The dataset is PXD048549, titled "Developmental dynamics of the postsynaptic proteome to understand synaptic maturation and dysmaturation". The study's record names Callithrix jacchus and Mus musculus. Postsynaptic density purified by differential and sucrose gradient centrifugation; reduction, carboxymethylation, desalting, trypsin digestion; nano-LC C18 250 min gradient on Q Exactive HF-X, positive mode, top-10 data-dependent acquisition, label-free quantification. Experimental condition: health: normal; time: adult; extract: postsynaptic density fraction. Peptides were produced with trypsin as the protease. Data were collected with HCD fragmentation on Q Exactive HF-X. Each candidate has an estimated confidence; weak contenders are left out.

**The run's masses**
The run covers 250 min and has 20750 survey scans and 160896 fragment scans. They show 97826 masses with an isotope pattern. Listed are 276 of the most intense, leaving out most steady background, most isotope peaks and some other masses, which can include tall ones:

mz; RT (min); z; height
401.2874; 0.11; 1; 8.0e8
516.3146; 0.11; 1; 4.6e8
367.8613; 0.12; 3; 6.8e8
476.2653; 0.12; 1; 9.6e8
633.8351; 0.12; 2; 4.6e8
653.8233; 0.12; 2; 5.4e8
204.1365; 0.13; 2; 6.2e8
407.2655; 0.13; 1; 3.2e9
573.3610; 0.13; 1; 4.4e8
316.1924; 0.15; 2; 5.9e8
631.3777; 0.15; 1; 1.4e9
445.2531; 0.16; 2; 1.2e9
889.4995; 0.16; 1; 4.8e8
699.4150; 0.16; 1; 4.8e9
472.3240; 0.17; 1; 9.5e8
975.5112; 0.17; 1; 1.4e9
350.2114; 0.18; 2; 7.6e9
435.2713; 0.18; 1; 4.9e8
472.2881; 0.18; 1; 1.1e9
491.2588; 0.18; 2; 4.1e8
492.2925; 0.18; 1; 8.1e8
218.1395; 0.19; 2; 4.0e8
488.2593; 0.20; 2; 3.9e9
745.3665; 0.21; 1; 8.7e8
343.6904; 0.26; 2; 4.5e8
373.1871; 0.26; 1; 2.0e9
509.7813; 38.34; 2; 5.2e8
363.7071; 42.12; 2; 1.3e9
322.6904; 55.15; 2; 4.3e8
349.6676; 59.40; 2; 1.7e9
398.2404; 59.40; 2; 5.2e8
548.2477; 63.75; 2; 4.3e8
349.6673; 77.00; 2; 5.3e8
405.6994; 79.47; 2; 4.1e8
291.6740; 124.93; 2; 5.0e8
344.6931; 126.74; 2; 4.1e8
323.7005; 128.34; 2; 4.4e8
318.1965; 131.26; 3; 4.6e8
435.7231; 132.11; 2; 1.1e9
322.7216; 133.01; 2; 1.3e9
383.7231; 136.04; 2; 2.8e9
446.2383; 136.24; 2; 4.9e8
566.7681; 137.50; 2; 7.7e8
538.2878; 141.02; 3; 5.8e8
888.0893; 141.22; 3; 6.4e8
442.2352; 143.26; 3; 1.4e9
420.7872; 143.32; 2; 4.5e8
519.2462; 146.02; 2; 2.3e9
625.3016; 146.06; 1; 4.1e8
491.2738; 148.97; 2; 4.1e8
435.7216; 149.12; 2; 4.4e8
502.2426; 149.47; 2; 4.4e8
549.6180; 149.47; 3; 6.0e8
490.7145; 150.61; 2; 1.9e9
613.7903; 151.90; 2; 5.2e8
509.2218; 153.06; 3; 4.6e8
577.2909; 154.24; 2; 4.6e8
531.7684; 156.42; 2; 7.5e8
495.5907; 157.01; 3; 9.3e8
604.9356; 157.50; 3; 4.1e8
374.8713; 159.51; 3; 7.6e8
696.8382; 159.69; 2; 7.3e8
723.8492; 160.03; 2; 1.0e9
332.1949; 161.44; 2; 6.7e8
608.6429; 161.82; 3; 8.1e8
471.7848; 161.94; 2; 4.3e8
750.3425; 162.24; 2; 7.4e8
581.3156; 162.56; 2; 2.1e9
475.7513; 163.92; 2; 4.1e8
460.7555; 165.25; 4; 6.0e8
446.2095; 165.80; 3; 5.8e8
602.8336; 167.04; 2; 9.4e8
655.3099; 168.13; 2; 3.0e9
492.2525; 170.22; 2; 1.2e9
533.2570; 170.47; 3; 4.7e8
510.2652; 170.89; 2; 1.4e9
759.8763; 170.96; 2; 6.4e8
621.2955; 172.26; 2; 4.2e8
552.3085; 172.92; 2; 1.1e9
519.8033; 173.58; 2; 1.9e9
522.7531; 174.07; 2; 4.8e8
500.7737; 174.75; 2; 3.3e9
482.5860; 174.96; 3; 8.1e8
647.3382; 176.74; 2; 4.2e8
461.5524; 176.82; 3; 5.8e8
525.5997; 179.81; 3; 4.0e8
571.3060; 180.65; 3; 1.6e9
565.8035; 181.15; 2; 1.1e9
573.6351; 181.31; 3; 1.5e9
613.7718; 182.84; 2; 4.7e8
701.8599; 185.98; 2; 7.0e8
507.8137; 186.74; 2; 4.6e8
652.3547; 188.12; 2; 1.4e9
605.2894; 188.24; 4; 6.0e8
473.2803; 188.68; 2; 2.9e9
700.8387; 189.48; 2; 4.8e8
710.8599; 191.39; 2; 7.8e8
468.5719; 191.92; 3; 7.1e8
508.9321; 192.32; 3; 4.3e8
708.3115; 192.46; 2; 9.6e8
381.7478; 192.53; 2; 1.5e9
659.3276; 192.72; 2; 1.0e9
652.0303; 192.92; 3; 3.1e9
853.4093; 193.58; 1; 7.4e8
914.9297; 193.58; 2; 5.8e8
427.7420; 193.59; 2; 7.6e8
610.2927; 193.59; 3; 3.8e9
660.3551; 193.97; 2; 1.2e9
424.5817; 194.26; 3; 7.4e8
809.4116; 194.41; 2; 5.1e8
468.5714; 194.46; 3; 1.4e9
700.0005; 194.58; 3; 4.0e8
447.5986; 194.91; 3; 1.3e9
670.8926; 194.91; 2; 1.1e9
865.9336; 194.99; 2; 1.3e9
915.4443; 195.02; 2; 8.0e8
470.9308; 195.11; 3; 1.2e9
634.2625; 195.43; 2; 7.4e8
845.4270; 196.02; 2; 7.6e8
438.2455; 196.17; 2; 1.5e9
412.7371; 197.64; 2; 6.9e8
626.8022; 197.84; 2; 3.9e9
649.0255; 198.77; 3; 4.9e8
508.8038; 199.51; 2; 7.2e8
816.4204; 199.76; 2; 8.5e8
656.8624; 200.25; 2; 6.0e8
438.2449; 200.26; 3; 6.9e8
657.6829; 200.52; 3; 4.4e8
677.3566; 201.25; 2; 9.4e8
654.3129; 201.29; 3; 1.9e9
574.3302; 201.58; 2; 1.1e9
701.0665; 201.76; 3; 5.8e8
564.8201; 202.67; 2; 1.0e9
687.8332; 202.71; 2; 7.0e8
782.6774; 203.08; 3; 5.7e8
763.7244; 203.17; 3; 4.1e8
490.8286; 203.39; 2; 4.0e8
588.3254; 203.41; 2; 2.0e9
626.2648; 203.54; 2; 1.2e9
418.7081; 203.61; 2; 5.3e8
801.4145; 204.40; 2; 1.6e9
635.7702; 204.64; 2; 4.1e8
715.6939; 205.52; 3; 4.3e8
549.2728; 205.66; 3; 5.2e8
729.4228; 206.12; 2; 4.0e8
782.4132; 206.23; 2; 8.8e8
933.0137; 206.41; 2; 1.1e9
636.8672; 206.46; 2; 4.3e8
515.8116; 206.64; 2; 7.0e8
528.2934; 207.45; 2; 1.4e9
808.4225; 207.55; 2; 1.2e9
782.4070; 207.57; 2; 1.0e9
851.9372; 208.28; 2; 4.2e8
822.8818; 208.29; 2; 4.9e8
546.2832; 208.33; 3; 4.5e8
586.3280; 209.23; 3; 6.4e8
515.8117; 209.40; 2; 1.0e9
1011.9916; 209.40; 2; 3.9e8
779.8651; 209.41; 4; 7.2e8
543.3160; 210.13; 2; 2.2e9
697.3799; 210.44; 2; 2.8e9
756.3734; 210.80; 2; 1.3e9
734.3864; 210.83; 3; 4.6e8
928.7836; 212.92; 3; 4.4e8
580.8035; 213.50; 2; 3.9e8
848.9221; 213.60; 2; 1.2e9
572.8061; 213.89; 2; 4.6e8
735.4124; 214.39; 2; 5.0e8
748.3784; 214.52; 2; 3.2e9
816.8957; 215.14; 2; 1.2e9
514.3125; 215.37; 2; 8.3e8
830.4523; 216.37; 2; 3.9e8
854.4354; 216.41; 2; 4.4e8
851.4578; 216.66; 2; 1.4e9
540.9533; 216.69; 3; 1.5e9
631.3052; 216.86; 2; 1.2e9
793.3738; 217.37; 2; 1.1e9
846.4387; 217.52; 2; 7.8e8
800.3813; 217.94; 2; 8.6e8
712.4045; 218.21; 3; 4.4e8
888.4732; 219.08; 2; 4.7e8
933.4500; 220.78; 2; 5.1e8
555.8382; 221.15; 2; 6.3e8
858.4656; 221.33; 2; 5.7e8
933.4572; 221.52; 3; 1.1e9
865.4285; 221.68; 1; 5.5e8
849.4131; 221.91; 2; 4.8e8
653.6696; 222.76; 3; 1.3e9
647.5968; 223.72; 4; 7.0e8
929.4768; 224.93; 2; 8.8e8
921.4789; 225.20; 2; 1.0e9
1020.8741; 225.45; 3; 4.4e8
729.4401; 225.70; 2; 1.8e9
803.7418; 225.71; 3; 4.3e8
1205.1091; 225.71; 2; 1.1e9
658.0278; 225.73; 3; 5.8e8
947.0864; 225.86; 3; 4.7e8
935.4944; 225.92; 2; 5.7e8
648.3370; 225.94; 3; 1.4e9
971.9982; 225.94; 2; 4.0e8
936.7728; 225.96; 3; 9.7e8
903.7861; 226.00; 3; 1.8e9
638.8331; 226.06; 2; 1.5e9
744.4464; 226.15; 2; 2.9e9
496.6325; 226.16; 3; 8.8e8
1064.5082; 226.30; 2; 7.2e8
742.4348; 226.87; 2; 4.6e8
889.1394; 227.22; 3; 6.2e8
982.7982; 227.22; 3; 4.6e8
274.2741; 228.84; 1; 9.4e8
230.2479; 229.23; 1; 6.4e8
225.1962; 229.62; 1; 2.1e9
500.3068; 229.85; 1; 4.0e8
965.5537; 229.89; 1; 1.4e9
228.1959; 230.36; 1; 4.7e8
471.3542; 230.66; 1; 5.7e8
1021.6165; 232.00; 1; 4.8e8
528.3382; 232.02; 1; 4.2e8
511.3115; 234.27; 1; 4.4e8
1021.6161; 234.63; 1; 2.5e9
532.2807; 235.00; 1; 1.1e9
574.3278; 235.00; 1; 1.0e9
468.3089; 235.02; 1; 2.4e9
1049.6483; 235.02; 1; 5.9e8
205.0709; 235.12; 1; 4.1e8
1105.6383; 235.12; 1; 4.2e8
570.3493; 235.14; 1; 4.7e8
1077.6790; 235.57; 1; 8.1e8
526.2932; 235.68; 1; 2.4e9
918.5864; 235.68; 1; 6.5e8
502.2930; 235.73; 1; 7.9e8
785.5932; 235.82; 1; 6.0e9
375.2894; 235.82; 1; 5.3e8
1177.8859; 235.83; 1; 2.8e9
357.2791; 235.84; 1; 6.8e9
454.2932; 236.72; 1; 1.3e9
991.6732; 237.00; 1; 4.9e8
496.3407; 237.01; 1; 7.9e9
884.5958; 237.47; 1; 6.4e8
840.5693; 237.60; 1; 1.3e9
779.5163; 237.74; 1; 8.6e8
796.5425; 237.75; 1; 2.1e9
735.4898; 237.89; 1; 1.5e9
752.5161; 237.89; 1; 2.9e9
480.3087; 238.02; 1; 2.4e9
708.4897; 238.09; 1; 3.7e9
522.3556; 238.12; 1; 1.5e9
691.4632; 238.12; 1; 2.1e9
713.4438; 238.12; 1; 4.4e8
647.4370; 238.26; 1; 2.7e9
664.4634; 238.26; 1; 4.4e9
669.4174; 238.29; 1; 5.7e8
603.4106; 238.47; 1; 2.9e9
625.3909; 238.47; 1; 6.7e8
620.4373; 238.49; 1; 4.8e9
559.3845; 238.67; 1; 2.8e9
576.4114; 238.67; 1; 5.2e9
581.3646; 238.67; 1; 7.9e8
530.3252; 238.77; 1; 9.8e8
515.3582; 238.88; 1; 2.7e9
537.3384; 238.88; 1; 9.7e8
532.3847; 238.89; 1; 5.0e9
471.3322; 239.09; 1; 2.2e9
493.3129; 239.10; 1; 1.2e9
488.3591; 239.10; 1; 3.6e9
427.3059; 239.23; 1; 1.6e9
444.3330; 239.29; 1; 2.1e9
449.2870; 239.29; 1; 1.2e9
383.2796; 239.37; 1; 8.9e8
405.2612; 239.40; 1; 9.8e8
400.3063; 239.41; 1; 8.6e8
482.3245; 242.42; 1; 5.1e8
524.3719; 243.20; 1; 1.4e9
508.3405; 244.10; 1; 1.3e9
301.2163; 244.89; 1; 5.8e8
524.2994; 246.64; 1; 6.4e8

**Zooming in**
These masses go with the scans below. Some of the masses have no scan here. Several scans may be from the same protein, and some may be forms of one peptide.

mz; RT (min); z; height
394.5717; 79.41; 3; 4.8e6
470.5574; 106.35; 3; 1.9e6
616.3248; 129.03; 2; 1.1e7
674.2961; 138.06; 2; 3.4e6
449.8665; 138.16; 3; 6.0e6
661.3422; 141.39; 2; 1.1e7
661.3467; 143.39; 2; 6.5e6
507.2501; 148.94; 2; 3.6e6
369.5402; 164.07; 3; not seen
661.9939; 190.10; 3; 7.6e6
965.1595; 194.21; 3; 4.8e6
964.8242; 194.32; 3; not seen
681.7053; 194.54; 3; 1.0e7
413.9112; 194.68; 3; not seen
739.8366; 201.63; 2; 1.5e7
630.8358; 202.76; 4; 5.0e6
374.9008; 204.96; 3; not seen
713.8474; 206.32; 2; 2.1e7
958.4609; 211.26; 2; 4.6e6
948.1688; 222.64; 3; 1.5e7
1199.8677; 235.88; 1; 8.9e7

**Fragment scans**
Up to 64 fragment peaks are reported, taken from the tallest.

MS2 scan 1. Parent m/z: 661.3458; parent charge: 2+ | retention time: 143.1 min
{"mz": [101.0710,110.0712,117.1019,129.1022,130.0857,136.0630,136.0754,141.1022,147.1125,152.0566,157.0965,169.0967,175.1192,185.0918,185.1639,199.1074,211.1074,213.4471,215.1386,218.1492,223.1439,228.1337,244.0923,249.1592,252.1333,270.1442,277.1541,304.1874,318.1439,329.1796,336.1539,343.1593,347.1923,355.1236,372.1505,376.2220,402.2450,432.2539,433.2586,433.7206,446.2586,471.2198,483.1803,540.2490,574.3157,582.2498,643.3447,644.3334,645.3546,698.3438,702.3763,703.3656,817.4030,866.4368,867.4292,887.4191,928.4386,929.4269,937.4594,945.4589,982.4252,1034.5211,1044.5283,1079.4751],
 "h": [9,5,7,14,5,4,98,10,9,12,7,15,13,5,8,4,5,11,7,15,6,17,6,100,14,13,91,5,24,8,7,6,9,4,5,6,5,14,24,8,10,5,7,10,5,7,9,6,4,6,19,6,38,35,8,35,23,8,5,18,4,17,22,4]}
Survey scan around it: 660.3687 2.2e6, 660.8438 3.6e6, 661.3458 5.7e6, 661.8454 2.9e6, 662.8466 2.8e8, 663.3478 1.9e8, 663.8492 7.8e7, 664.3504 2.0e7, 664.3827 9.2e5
Best candidate: VSTPAPATSTFSR
Confidence in the match: probable, 90%
Interpreted peaks:
169.0967: b2-18
175.1192: y1
270.1442: b3-18
433.7206: y8(2+)
698.3438: y6
866.4368: y8
937.4594: y9
1034.5211: y10
Apparently also in the isolation window: YLVQDGAQVEAK, charge 2, m/z 660.84; its peaks: y1 147.1125, y2 218.1492, b2 277.1541, y3 347.1923, b3 376.2220, y4 446.2586, y5 574.3157, y6 645.3546, y7 702.3763, y8 817.4030, y9 945.4589, y10 1044.5283

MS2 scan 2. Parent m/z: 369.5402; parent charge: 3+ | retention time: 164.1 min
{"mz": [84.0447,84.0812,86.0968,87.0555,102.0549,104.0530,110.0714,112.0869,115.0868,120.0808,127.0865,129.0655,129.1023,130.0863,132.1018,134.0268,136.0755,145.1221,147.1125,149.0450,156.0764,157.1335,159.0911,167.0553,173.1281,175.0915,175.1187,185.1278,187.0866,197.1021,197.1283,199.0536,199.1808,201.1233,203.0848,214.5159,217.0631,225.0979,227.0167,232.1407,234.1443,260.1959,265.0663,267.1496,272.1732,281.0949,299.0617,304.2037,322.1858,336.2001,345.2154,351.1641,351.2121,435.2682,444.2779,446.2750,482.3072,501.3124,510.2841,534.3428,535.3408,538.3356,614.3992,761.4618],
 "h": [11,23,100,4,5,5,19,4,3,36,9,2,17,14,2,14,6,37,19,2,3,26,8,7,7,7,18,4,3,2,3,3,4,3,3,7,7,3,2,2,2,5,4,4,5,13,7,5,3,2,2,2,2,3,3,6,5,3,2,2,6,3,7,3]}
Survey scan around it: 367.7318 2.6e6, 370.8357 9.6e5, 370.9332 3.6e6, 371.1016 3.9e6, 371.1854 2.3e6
Best candidate: AIC(+58.01)FLRPTK
Confidence in the match: confident, 99%
Interpreted peaks:
84.0812: Imm-K-17
86.0968: Imm-L/I
112.0869: Imm-R-17
120.0808: Imm-F
129.1023: y1-18
130.0863: y1-17
147.1125: y1
157.1335: a2
185.1278: b2
345.2154: y3
501.3124: y4
614.3992: y5
761.4618: y6

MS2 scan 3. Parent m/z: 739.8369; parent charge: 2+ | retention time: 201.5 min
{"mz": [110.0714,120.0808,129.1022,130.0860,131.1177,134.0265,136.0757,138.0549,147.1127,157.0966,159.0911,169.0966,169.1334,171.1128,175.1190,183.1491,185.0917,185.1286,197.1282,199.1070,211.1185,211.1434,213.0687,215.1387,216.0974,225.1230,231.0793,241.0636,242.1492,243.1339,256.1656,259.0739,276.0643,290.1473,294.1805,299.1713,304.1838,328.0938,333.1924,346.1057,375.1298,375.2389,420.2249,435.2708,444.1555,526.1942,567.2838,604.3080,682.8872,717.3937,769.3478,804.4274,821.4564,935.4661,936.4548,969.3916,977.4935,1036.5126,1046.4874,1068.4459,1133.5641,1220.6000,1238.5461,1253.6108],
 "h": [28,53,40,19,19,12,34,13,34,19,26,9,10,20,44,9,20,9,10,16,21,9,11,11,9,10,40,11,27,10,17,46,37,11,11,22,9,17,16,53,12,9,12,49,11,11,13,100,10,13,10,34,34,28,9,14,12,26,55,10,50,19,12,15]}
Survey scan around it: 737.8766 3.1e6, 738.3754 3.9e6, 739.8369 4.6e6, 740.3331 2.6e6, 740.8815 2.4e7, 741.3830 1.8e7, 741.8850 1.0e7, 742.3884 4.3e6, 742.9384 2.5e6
Best candidate: C(+58.01)PSPTMSLPSSWK
Confidence in the match: confident, 99%
Interpreted peaks:
129.1022: y1-18
130.0860: y1-17
134.0265: a1
147.1127: y1
157.0966: internal-PS-28
159.0911: Imm-W
171.1128: internal-PT-28
183.1491: internal-LP-28
185.0917: internal-PS
199.1070: internal-PT
211.1434: internal-LP
231.0793: a2
241.0636: b2-18
259.0739: b2
328.0938: b3-18
333.1924: y2
346.1057: b3
420.2249: y3
526.1942: b5-18
567.2838: y10(2+)
604.3080: y5
717.3937: y6
804.4274: y7
935.4661: y8
1036.5126: y9
1133.5641: y10
1220.6000: y11

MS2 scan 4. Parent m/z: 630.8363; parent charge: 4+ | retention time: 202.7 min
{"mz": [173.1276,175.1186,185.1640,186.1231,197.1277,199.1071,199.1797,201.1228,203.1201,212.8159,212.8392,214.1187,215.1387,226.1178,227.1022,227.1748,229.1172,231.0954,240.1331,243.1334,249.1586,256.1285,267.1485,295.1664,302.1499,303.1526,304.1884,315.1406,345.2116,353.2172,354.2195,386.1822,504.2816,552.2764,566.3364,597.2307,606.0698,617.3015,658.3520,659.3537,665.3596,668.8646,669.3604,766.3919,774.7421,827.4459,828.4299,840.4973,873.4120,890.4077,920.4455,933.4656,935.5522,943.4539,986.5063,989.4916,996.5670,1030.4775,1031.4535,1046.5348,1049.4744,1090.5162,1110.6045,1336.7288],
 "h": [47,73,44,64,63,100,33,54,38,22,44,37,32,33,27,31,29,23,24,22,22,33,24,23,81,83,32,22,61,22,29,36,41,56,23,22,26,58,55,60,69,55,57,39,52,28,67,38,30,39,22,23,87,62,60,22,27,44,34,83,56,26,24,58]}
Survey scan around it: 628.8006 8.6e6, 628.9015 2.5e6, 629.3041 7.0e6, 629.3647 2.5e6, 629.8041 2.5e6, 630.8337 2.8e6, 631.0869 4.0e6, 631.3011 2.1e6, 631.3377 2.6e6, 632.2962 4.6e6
Best candidate: TPPASLYHGFLPENGVLRPEPTK
Confidence in the match: probable, 90%
Interpreted peaks:
199.1071: b2
229.1172: y4-17(2+)
345.2116: y3
668.8646: y12(2+)
669.3604: y12(2+) iso1
774.7421: y21(3+)
827.4459: y15(2+)
840.4973: y7
996.5670: y9
1110.6045: y10
1336.7288: y12

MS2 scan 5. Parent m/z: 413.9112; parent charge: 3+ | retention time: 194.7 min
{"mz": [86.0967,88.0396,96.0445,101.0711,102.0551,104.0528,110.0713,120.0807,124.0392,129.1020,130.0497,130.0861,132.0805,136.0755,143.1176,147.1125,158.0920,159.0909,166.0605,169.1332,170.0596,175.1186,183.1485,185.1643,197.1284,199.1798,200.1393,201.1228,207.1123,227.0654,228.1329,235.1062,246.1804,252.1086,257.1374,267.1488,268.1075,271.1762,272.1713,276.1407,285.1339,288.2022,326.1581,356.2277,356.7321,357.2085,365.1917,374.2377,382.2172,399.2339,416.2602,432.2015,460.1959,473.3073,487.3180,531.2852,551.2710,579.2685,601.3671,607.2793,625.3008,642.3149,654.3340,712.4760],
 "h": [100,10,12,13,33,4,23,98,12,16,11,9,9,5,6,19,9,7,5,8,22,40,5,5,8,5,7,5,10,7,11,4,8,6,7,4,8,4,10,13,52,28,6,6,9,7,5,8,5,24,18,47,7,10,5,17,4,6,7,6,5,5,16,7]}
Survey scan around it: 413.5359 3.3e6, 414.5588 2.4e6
Best candidate: WRPVDLVQVK
Confidence in the match: confident, 99%
Interpreted peaks:
86.0967: Imm-L/I
88.0396: Imm-D
101.0711: Imm-Q
129.1020: y1-18
130.0861: y1-17
147.1125: y1
159.0909: Imm-W
246.1804: y2
326.1581: b2-17
356.2277: y3-18
357.2085: y3-17
374.2377: y3
473.3073: y4
654.3340: b5

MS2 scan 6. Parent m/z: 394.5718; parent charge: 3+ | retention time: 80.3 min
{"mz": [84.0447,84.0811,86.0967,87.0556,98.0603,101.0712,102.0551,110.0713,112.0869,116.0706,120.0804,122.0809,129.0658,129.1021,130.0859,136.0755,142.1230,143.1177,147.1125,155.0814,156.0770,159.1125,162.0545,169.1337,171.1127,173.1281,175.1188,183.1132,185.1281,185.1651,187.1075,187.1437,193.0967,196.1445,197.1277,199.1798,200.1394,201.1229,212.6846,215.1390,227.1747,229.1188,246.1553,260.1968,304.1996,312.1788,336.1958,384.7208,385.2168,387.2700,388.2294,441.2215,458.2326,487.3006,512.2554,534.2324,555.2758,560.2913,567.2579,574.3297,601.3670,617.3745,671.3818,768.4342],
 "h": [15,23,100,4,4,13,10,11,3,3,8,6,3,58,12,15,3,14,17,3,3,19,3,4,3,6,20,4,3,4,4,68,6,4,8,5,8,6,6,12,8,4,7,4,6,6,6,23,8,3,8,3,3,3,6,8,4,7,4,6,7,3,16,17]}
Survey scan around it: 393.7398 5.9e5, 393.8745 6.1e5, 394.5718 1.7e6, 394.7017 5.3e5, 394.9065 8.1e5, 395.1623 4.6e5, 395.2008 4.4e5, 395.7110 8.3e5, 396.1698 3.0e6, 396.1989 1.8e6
Best candidate: TLAKPPSVVNR
Confidence in the match: confident, 99%
Interpreted peaks:
84.0811: Imm-K-17
86.0967: Imm-L/I
87.0556: Imm-N
112.0869: Imm-R-17
159.1125: internal-SV-28
175.1188: y1
185.1281: internal-LA
187.1075: internal-SV
187.1437: a2
197.1277: b2-18
200.1394: internal-AK
215.1390: b2
336.1958: y6(2+)
384.7208: y7(2+)
388.2294: y3
487.3006: y4
574.3297: y5
671.3818: y6
768.4342: y7

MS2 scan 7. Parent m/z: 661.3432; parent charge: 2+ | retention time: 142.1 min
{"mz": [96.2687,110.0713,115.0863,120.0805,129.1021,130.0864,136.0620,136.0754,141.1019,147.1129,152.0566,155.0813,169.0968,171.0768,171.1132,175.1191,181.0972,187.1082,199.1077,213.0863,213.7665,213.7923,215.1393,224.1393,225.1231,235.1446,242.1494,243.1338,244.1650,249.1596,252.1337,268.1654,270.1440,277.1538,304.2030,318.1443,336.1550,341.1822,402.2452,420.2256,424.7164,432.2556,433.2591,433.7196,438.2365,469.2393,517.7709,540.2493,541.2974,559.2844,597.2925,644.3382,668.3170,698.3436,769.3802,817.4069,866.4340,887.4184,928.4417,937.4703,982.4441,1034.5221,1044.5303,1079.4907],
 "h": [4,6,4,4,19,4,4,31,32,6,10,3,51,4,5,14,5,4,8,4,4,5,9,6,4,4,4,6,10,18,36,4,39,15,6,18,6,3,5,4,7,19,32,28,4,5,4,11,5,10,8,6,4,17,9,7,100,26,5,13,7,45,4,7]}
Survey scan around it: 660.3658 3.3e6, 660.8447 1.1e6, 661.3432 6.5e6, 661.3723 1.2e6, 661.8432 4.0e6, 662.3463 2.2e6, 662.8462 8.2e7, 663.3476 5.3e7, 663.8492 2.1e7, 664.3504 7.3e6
Same precursor as scan 1. The peaks in common include that scan's y1, y6, y8, y8(2+), y9 and y10.
Best candidate: VSTPAPATSTFSR
Confidence in the match: confident, 99%
Interpreted peaks:
120.0805: Imm-F
169.0968: b2-18
171.1132: internal-TP-28
175.1191: y1
181.0972: internal-TP-18
187.1082: b2
199.1077: internal-TP
270.1440: b3-18
318.1443: internal-STF-18
336.1550: internal-STF
341.1822: internal-APAT
424.7164: y8-18(2+)
433.7196: y8(2+)
438.2365: b5-18
469.2393: y9(2+)
559.2844: y11-18(2+)
597.2925: y5
698.3436: y6
769.3802: y7
866.4340: y8
937.4703: y9
1034.5221: y10

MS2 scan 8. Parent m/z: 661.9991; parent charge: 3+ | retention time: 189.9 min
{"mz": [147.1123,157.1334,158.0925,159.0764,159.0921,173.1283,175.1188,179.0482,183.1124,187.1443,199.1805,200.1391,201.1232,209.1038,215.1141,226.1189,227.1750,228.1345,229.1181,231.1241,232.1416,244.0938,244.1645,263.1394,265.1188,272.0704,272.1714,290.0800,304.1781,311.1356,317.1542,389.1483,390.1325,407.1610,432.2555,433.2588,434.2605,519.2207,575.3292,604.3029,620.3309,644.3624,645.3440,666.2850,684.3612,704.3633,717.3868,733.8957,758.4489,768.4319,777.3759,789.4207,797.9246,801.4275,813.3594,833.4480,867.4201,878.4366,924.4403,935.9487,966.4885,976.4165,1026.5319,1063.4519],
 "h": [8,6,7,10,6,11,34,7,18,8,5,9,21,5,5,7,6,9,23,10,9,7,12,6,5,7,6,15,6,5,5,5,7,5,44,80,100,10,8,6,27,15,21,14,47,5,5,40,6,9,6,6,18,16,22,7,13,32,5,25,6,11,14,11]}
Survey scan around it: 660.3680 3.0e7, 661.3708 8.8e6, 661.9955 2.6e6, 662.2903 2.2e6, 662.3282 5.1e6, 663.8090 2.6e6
Best candidate: LDC(+58.01)QVQGRPQPEITWR
Confidence in the match: probable, 90%
Interpreted peaks:
158.0925: y1-17
159.0921: Imm-W
175.1188: y1
201.1232: a2
229.1181: b2
389.1483: internal-C(+58.01)QV
390.1325: b3
575.3292: y4
620.3309: y10(2+)
684.3612: y11(2+)
733.8957: y12(2+)
797.9246: y13(2+)
801.4275: y6
878.4366: y14(2+)
935.9487: y15(2+)
1026.5319: y8

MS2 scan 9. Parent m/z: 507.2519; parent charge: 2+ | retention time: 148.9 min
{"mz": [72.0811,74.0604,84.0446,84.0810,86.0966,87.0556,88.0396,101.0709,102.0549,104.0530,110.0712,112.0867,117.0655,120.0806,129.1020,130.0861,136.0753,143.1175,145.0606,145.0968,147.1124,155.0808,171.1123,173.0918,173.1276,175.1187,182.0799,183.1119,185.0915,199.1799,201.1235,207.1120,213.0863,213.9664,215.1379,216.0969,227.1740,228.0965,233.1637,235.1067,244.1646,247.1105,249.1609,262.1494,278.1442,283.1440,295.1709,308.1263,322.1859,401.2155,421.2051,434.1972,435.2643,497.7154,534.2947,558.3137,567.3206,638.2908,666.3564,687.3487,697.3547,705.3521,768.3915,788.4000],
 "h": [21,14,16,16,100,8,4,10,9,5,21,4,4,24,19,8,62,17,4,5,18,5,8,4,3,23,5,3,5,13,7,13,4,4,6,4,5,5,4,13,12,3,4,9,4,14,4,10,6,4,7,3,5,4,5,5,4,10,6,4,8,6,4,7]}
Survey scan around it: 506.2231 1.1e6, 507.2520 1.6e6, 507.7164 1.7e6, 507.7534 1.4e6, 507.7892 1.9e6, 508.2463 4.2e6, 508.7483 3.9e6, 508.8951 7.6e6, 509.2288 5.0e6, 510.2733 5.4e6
Best candidate: GSTAYLLC(+58.01)K
Confidence in the match: confident, 99%
Interpreted peaks:
74.0604: Imm-T
84.0810: Imm-K-17
86.0966: Imm-L/I
117.0655: a2
129.1020: y1-18
130.0861: y1-17
136.0753: Imm-Y
145.0606: b2
147.1124: y1
228.0965: b3-18
308.1263: y2
421.2051: y3
534.2947: y4
697.3547: y5
768.3915: y6

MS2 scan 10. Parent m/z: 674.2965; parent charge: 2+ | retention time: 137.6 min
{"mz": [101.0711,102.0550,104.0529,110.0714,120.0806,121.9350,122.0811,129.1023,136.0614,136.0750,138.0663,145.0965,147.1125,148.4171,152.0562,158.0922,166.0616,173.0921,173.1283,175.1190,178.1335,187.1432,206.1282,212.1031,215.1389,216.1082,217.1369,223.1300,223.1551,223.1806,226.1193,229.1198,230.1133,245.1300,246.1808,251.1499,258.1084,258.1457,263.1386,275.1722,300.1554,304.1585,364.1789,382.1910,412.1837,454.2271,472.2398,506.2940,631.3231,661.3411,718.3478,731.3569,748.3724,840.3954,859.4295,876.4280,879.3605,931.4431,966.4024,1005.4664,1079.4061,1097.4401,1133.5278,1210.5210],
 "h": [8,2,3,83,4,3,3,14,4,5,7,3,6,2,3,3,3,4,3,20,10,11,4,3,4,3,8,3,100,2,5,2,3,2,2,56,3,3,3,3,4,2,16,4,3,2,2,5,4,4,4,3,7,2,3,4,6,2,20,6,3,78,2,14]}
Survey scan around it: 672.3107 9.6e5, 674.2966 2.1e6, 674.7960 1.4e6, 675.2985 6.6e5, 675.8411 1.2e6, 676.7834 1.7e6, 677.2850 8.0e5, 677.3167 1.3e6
Best candidate: HIMSC(+58.01)SPMVER
Confidence in the match: confident, 99%
Interpreted peaks:
102.0550: Imm-E
104.0529: Imm-M
110.0714: Imm-H
158.0922: y1-17
175.1190: y1
217.1369: internal-IM-28
223.1551: a2
229.1198: internal-VE
245.1300: internal-IM
251.1499: b2
304.1585: y2
364.1789: b3-18
382.1910: b3
631.3231: y5
718.3478: y6
879.3605: y7
966.4024: y8
1097.4401: y9
1210.5210: y10

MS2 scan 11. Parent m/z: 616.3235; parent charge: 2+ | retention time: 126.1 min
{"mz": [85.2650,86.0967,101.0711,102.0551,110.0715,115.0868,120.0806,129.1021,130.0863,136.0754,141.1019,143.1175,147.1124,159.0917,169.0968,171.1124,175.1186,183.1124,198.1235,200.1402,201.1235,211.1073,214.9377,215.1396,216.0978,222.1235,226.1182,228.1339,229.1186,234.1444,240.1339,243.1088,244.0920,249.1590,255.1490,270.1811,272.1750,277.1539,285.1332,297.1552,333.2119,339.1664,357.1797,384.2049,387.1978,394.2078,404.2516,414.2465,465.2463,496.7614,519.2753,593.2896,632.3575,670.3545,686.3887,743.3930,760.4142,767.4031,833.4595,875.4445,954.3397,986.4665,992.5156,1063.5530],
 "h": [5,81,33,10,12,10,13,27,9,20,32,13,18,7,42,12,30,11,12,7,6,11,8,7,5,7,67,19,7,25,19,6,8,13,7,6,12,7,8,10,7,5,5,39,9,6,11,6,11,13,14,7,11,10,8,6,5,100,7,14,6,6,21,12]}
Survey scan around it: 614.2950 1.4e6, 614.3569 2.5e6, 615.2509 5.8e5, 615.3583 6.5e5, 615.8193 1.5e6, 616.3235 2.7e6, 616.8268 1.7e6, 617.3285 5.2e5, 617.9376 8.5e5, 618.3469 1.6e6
Best candidate: APAPQPPSVPDR
Confidence in the match: confident, 99%
Interpreted peaks:
101.0711: Imm-Q
141.1019: a2
169.0968: b2
175.1186: y1
222.1235: b3-18
240.1339: b3
297.1552: internal-APQ
384.2049: y7(2+)
387.1978: y3
394.2078: internal-PAPQ
465.2463: b5
496.7614: y9(2+)
593.2896: internal-PPSVPD
670.3545: y6
767.4031: y7
992.5156: y9
1063.5530: y10

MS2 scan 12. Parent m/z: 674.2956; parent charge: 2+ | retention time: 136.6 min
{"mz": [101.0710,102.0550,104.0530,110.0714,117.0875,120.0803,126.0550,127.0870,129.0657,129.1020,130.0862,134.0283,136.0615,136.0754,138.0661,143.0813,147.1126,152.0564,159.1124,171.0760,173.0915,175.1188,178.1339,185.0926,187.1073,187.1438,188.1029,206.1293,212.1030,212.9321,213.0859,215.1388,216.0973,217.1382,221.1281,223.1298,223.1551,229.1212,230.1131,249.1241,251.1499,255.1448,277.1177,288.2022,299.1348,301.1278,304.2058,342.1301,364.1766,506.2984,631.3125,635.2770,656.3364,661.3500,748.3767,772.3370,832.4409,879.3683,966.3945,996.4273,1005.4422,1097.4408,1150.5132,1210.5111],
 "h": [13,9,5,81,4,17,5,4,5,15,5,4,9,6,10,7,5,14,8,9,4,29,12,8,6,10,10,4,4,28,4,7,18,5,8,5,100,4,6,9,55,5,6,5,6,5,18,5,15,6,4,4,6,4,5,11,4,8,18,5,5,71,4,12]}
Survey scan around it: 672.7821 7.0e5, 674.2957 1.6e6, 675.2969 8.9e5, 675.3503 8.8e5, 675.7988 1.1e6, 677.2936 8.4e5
Same precursor as scan 10. Shared peaks include scan 10's b2, y1, y7, y8 and y9.
Best candidate: HIMSC(+58.01)SPMVER
Confidence in the match: confident, 99%
Interpreted peaks:
102.0550: Imm-E
104.0530: Imm-M
110.0714: Imm-H
175.1188: y1
185.0926: internal-SP
223.1551: a2
251.1499: b2
364.1766: b3-18
879.3683: y7
966.3945: y8
1097.4408: y9

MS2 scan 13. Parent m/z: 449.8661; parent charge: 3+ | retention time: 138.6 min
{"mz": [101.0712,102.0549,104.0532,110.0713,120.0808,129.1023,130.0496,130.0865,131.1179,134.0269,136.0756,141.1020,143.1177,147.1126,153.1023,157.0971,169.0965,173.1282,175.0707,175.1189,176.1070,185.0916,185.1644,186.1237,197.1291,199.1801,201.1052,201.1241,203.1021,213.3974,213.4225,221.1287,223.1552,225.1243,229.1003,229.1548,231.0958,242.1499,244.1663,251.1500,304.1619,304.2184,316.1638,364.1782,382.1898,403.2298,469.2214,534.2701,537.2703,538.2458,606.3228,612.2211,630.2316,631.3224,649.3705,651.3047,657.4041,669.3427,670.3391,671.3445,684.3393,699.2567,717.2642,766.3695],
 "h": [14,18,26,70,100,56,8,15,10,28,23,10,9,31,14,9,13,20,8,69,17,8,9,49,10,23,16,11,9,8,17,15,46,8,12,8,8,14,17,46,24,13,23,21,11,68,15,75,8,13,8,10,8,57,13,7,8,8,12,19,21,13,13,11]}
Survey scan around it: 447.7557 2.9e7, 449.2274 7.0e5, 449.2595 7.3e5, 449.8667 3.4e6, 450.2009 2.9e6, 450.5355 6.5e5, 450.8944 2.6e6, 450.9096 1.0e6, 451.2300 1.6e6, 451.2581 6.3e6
The same neutral mass as scan 10, in a different charge state. The peaks in common include scan 10's b2, b3, y1, y2 and y5.
Best candidate: HIMSC(+58.01)SPMVER
Confidence in the match: confident, 99%
Interpreted peaks:
102.0549: Imm-E
104.0532: Imm-M
110.0713: Imm-H
157.0971: internal-SP-28
175.1189: y1
185.0916: internal-SP
201.1052: internal-PM-28
223.1552: a2
229.1003: internal-PM
251.1500: b2
304.1619: y2
316.1638: y5(2+)
364.1782: b3-18
382.1898: b3
403.2298: y3
469.2214: b4
534.2701: y4
612.2211: b5-18
630.2316: b5
631.3224: y5
699.2567: b6-18
717.2642: b6

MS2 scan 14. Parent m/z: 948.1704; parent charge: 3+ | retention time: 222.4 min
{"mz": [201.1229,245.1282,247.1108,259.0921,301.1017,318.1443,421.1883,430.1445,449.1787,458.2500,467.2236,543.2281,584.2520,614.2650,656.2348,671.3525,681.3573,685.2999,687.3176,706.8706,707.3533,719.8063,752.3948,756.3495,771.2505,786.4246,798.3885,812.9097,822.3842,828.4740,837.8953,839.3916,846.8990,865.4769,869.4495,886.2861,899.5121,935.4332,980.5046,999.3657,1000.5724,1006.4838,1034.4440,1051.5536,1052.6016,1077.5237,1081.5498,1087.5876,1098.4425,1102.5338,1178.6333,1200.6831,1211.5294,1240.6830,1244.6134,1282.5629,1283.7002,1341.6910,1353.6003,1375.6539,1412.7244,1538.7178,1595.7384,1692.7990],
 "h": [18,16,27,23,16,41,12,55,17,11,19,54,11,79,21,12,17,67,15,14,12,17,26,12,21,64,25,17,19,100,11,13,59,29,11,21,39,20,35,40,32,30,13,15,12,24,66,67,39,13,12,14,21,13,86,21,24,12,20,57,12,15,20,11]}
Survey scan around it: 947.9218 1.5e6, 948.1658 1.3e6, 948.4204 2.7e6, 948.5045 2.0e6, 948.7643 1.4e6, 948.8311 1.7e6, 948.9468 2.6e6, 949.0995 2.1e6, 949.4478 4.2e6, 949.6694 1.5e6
Best candidate: RPLGNFTPPPTYAETLSTAPLASWVR
Confidence in the match: probable, 90%
Interpreted peaks:
671.3525: b12(2+)
706.8706: b13(2+)
786.4246: b7
812.9097: b15-18(2+)
828.4740: y7
865.4769: b8-18
869.4495: b16-18(2+)
899.5121: y8
980.5046: y18(2+)
1000.5724: y9
1087.5876: y10
1178.6333: b11
1200.6831: y11
1283.7002: y12-18
1341.6910: b12
1412.7244: b13
Apparently also in the isolation window: GFPGYMYTDLATIYER, charge 2, m/z 948.94; its peaks: y3 467.2236, y5 681.3573, y6 752.3948, y9 1081.5498, y10 1244.6134, y11 1375.6539, y12 1538.7178, y13 1595.7384, y14 1692.7990

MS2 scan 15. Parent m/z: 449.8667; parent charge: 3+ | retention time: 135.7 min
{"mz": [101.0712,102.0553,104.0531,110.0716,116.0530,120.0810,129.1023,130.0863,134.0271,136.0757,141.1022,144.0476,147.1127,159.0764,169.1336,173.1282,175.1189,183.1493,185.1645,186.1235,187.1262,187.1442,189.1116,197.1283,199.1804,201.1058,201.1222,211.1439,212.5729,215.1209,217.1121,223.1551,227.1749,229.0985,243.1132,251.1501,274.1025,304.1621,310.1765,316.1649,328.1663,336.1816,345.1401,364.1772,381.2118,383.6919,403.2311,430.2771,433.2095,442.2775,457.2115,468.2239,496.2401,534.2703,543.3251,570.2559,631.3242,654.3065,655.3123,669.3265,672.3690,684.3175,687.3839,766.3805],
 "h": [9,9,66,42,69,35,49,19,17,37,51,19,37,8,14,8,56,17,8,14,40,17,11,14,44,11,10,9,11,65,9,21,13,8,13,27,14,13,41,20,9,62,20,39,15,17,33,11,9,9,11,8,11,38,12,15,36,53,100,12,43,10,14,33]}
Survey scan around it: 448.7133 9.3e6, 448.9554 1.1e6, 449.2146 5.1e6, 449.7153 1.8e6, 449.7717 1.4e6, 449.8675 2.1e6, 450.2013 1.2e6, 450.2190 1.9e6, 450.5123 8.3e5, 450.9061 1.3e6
Same neutral mass as scan 10, at another charge, but 2 min earlier. Recurring here: that scan's b2, y1, y2 and y5.
Best candidate: HIMSC(+58.01)SPMVER
Confidence in the match: confident, 99%
Interpreted peaks:
102.0553: Imm-E
104.0531: Imm-M
110.0716: Imm-H
175.1189: y1
223.1551: a2
251.1501: b2
304.1621: y2
316.1649: y5(2+)
328.1663: internal-PMV
364.1772: b3-18
403.2311: y3
457.2115: internal-PMVE
534.2703: y4
631.3242: y5

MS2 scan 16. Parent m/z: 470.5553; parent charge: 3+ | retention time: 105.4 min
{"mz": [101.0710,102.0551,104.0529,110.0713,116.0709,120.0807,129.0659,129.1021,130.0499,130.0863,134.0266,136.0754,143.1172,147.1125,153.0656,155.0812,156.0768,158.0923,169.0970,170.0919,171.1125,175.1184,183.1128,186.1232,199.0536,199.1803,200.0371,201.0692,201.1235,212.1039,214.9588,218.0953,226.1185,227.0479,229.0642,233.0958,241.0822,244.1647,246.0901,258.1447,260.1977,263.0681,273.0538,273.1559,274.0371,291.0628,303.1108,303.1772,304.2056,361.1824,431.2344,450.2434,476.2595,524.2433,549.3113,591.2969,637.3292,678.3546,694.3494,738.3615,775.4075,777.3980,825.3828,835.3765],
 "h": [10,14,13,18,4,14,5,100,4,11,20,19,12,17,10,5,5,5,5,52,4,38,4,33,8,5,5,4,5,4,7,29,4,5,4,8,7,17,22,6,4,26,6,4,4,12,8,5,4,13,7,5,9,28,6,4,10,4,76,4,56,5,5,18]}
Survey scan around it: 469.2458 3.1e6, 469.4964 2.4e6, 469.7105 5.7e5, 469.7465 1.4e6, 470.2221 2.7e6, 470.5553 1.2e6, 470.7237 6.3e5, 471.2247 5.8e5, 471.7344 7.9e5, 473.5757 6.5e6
Best candidate: C(+58.01)EASGKPEVQFR picked at isotope +1
Confidence in the match: confident, 99%
Interpreted peaks:
101.0710: Imm-Q
102.0551: Imm-E
120.0807: Imm-F
134.0266: a1
158.0923: y1-17
175.1184: y1
263.0681: a2
273.0538: b2-18
273.1559: internal-SGK
291.0628: b2
450.2434: y3
549.3113: y4
678.3546: y5
775.4075: y6

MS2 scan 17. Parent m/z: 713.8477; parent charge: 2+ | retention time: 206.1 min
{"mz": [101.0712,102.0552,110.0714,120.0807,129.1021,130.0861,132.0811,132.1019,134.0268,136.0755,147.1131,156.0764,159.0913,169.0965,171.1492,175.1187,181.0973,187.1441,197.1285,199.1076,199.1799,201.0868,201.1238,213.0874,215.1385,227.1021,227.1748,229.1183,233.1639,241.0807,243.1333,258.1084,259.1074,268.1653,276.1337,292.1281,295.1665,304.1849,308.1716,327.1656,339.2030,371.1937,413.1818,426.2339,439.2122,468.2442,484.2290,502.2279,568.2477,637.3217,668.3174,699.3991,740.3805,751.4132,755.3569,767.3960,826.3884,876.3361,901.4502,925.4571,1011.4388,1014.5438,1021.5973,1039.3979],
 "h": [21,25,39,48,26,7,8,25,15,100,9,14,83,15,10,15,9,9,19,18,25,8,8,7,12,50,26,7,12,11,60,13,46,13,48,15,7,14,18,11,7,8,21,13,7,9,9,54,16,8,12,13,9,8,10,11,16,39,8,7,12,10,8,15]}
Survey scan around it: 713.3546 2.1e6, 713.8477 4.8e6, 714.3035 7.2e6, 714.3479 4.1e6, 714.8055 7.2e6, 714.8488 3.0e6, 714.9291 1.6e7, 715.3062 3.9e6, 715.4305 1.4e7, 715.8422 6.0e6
Best candidate: ASPAVAEEAVPEWA
Confidence in the match: probable, 85%
Interpreted peaks:
102.0552: Imm-E
159.0913: Imm-W
276.1337: y2
327.1656: b4
426.2339: b5
502.2279: y4
755.3569: b8
826.3884: b9
925.4571: b10

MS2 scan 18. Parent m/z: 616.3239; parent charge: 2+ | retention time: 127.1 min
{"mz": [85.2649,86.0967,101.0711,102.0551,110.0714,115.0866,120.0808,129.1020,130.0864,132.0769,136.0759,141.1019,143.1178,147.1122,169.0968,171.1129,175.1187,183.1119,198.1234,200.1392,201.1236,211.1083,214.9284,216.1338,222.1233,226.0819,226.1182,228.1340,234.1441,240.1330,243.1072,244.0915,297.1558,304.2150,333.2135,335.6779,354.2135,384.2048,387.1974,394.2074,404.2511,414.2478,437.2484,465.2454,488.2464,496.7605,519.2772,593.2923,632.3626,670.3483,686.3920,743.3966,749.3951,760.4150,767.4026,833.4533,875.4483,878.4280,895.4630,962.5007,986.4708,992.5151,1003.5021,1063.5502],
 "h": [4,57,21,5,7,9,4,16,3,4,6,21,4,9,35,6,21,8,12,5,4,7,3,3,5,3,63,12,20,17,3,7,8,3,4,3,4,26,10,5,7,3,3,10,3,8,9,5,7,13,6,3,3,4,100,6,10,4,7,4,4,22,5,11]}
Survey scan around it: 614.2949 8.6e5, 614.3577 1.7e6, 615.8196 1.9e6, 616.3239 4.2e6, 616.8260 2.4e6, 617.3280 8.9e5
The same precursor as scan 11. The peaks in common include scan 11's y1, y3, y6, y7, y7(2+), y9, y9(2+) and y10.
Best candidate: APAPQPPSVPDR
Confidence in the match: confident, 99%
Interpreted peaks:
101.0711: Imm-Q
141.1019: a2
169.0968: b2
175.1187: y1
198.1234: internal-PQ-28
222.1233: b3-18
226.1182: internal-PQ
240.1330: b3
297.1558: internal-APQ
335.6779: y6(2+)
384.2048: y7(2+)
387.1974: y3
394.2074: internal-PAPQ
437.2484: a5
465.2454: b5
488.2464: y9-17(2+)
496.7605: y9(2+)
593.2923: internal-PPSVPD
670.3483: y6
749.3951: y7-18
767.4026: y7
878.4280: y8-17
895.4630: y8
992.5151: y9
1063.5502: y10

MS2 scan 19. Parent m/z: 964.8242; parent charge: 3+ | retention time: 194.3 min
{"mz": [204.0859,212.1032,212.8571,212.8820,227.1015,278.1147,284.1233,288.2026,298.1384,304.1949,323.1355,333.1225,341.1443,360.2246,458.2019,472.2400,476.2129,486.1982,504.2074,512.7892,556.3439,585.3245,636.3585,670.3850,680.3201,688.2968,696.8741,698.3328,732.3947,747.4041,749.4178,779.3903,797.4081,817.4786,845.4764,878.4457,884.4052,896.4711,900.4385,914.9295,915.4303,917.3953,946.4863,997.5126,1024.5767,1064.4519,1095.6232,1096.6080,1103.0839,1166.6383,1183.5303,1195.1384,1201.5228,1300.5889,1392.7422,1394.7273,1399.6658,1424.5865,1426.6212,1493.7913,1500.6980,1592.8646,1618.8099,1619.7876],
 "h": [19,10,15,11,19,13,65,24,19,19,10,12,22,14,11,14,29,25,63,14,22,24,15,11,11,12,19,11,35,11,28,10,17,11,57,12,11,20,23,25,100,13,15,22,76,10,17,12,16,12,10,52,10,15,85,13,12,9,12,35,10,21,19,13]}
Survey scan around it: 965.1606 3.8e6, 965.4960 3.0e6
Best candidate: YGPGEPSPVSETVVTPEAAPEKNPVNVK
Confidence in the match: probable, 90%
Interpreted peaks:
212.1032: internal-NP
227.1015: internal-EP
284.1233: internal-PGE
298.1384: internal-PEA
341.1443: internal-GPGE
360.2246: y3
476.2129: a5
486.1982: b5-18
504.2074: b5
512.7892: y9(2+)
556.3439: y5
670.3850: y6
688.2968: b7
696.8741: y13(2+)
747.4041: y14(2+)
884.4052: b9
1024.5767: y9
1095.6232: y10
1103.0839: y21(2+)
1166.6383: y11
1183.5303: b12-18
1195.1384: y23(2+)
1201.5228: b12
1300.5889: b13
1392.7422: y13
1399.6658: b14
1493.7913: y14
1500.6980: b15
1592.8646: y15

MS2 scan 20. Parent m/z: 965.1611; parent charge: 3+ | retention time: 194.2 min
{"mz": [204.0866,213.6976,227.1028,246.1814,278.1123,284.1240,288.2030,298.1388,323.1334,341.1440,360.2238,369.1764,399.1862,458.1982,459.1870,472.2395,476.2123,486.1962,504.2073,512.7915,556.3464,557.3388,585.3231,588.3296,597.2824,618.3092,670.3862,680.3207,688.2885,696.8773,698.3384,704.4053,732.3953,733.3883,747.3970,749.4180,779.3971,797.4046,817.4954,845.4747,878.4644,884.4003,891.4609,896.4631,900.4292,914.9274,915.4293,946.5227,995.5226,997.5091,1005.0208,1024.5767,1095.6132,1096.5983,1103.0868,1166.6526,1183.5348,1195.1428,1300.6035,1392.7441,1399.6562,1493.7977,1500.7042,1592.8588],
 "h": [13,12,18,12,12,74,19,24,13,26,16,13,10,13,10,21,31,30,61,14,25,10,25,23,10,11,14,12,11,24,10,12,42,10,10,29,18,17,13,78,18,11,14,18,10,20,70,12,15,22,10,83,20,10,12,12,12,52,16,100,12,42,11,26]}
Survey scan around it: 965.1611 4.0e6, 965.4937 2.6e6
Best candidate: YGPGEPSPVSETVVTPEAAPEKNPVNVK picked at isotope +1
Confidence in the match: probable, 90%
Interpreted peaks:
227.1028: internal-EP
246.1814: y2
284.1240: internal-PGE
298.1388: internal-PEA
341.1440: internal-GPGE
360.2238: y3
369.1764: internal-PEAA
399.1862: internal-TPEA
476.2123: a5
486.1962: b5-18
504.2073: b5
512.7915: y9(2+)
556.3464: y5
597.2824: internal-PSPVSE
670.3862: y6
688.2885: b7
696.8773: y13(2+)
747.3970: y14(2+)
884.4003: b9
891.4609: y26(3+)
1005.0208: y19(2+)
1024.5767: y9
1095.6132: y10
1103.0868: y21(2+)
1166.6526: y11
1183.5348: b12-18
1195.1428: y23(2+)
1300.6035: b13
1392.7441: y13
1399.6562: b14
1493.7977: y14
1500.7042: b15
1592.8588: y15

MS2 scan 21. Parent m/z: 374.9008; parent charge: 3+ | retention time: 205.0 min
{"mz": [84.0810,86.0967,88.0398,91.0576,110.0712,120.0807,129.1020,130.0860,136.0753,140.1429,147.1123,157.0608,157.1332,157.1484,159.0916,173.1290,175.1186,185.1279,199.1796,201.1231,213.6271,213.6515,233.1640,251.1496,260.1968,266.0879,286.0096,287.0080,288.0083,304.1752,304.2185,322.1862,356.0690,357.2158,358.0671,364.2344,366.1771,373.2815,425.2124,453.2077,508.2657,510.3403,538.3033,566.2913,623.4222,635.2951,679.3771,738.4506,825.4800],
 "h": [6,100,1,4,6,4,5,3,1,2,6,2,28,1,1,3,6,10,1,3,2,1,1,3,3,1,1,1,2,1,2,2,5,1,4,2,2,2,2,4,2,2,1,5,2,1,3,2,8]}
Best candidate: LALSDLHLLK
Confidence in the match: confident, 99%
Interpreted peaks:
84.0810: Imm-K-17
86.0967: Imm-L/I
88.0398: Imm-D
110.0712: Imm-H
129.1020: y1-18
130.0860: y1-17
147.1123: y1
157.1332: a2
173.1290: internal-LS-28
185.1279: b2
201.1231: internal-LS
251.1496: internal-LH
260.1968: y2
364.2344: internal-LHL
366.1771: internal-DLH
373.2815: y3
453.2077: internal-SDLH
510.3403: y4
623.4222: y5
738.4506: y6
825.4800: y7

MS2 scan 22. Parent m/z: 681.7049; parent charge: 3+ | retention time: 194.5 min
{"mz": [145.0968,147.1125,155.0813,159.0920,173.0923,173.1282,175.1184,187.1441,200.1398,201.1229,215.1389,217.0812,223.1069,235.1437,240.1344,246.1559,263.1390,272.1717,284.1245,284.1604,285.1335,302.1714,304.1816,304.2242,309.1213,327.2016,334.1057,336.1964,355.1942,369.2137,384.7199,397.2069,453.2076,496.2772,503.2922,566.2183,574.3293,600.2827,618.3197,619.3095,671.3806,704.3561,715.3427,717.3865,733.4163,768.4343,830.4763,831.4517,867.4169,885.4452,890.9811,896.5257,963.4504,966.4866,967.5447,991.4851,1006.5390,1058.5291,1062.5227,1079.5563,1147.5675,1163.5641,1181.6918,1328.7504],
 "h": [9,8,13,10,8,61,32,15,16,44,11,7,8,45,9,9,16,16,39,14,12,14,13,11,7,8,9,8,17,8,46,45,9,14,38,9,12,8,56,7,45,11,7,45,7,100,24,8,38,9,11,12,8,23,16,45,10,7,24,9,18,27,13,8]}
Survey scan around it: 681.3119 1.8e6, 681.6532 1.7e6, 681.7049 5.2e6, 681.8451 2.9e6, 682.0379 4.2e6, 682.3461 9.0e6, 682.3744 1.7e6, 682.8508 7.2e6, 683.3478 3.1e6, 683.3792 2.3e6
Relative to scan 6, this peptide measures about 861.40 Da heavier. Shared peaks include scan 6's y1, y5, y6, y6(2+), y7 and y7(2+).
Best candidate: VYSEVHFTLAKPPSVVNR
Confidence in the match: confident, 99%
Interpreted peaks:
175.1184: y1
235.1437: a2
263.1390: b2
284.1604: internal-PSV
336.1964: y6(2+)
384.7199: y7(2+)
453.2076: internal-SEVH
574.3293: y5
671.3806: y6
715.3427: b6
733.4163: y13(2+)
768.4343: y7
890.9811: y16(2+)
896.5257: y8
963.4504: b8
1058.5291: b9-18
1147.5675: b10
1181.6918: y11
1328.7504: y12

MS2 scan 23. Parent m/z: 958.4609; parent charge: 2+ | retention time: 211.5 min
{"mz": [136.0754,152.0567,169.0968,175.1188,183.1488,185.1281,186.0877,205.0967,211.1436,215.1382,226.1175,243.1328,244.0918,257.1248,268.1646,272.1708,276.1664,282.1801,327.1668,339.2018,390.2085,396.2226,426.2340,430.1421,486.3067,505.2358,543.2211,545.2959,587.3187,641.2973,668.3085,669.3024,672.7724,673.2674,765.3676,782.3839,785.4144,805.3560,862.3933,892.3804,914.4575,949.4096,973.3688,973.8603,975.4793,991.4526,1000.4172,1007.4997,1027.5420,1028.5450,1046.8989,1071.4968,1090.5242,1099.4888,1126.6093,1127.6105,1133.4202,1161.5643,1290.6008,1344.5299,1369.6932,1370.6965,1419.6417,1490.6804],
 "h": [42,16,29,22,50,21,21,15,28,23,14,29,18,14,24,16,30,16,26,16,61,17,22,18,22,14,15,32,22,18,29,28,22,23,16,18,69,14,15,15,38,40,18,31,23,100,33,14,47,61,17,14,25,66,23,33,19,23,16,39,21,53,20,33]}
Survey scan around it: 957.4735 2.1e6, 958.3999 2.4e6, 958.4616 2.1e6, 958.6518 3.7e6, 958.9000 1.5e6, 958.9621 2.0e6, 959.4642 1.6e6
Against scan 17, this peptide measures about 489.23 Da heavier. Shared peaks include scan 17's b4 and b5. Moved by the same mass: scan 17's y4 to 991.4526 (y8 here).
Best candidate: ASPAVAEEAVPEWASC(+58.01)LK
Confidence in the match: probable, 90%
Interpreted peaks:
327.1668: b4
426.2340: b5
991.4526: y8
1090.5242: y9
1161.5643: y10
1290.6008: y11
1419.6417: y12
1490.6804: y13

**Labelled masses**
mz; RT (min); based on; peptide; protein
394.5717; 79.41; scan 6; TLAKPPSVVNR; SYNPO
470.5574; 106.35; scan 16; C(+58.01)EASGKPEVQFR picked at isotope +1; L1CAM
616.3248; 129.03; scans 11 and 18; APAPQPPSVPDR; SYNPO
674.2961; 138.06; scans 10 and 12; HIMSC(+58.01)SPMVER; SYNPO
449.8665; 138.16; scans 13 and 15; HIMSC(+58.01)SPMVER; SYNPO
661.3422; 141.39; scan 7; VSTPAPATSTFSR; SYNPO
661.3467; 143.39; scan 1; VSTPAPATSTFSR; SYNPO
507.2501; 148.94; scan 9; GSTAYLLC(+58.01)K; L1CAM
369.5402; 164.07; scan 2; AIC(+58.01)FLRPTK; Vps45
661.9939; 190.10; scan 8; LDC(+58.01)QVQGRPQPEITWR; L1CAM
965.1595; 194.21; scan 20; YGPGEPSPVSETVVTPEAAPEKNPVNVK picked at isotope +1; L1CAM
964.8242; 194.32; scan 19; YGPGEPSPVSETVVTPEAAPEKNPVNVK; L1CAM
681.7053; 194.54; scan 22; VYSEVHFTLAKPPSVVNR; SYNPO
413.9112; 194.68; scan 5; WRPVDLVQVK; L1CAM
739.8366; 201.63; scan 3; C(+58.01)PSPTMSLPSSWK; SYNPO
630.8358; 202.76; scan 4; TPPASLYHGFLPENGVLRPEPTK; SYNPO
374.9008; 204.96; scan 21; LALSDLHLLK; L1CAM
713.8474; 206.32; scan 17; ASPAVAEEAVPEWA; SYNPO
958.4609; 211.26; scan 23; ASPAVAEEAVPEWASC(+58.01)LK; SYNPO
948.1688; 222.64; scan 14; RPLGNFTPPPTYAETLSTAPLASWVR; SYNPO
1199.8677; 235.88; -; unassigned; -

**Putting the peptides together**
- Scans 1, 3, 4, 6, 7, 10, 11, 12, 13, 14, 15, 17, 18, 22 and 23: 10 peptides of Synaptopodin (SYNPO, A0A8I3X673). These scans cover residues 581-593, 642-659, 690-701, 708-718, 731-756, 861-878, 929-941 and 960-982 of its 1318 residues.
- Scans 5, 8, 9, 16, 19, 20 and 21: 6 peptides of Neural cell adhesion molecule L1 (L1CAM, A0A8I3WI70). These scans cover residues 324-335, 619-634, 708-716, 885-894, 962-989 and 1100-1109 of its 1519 residues.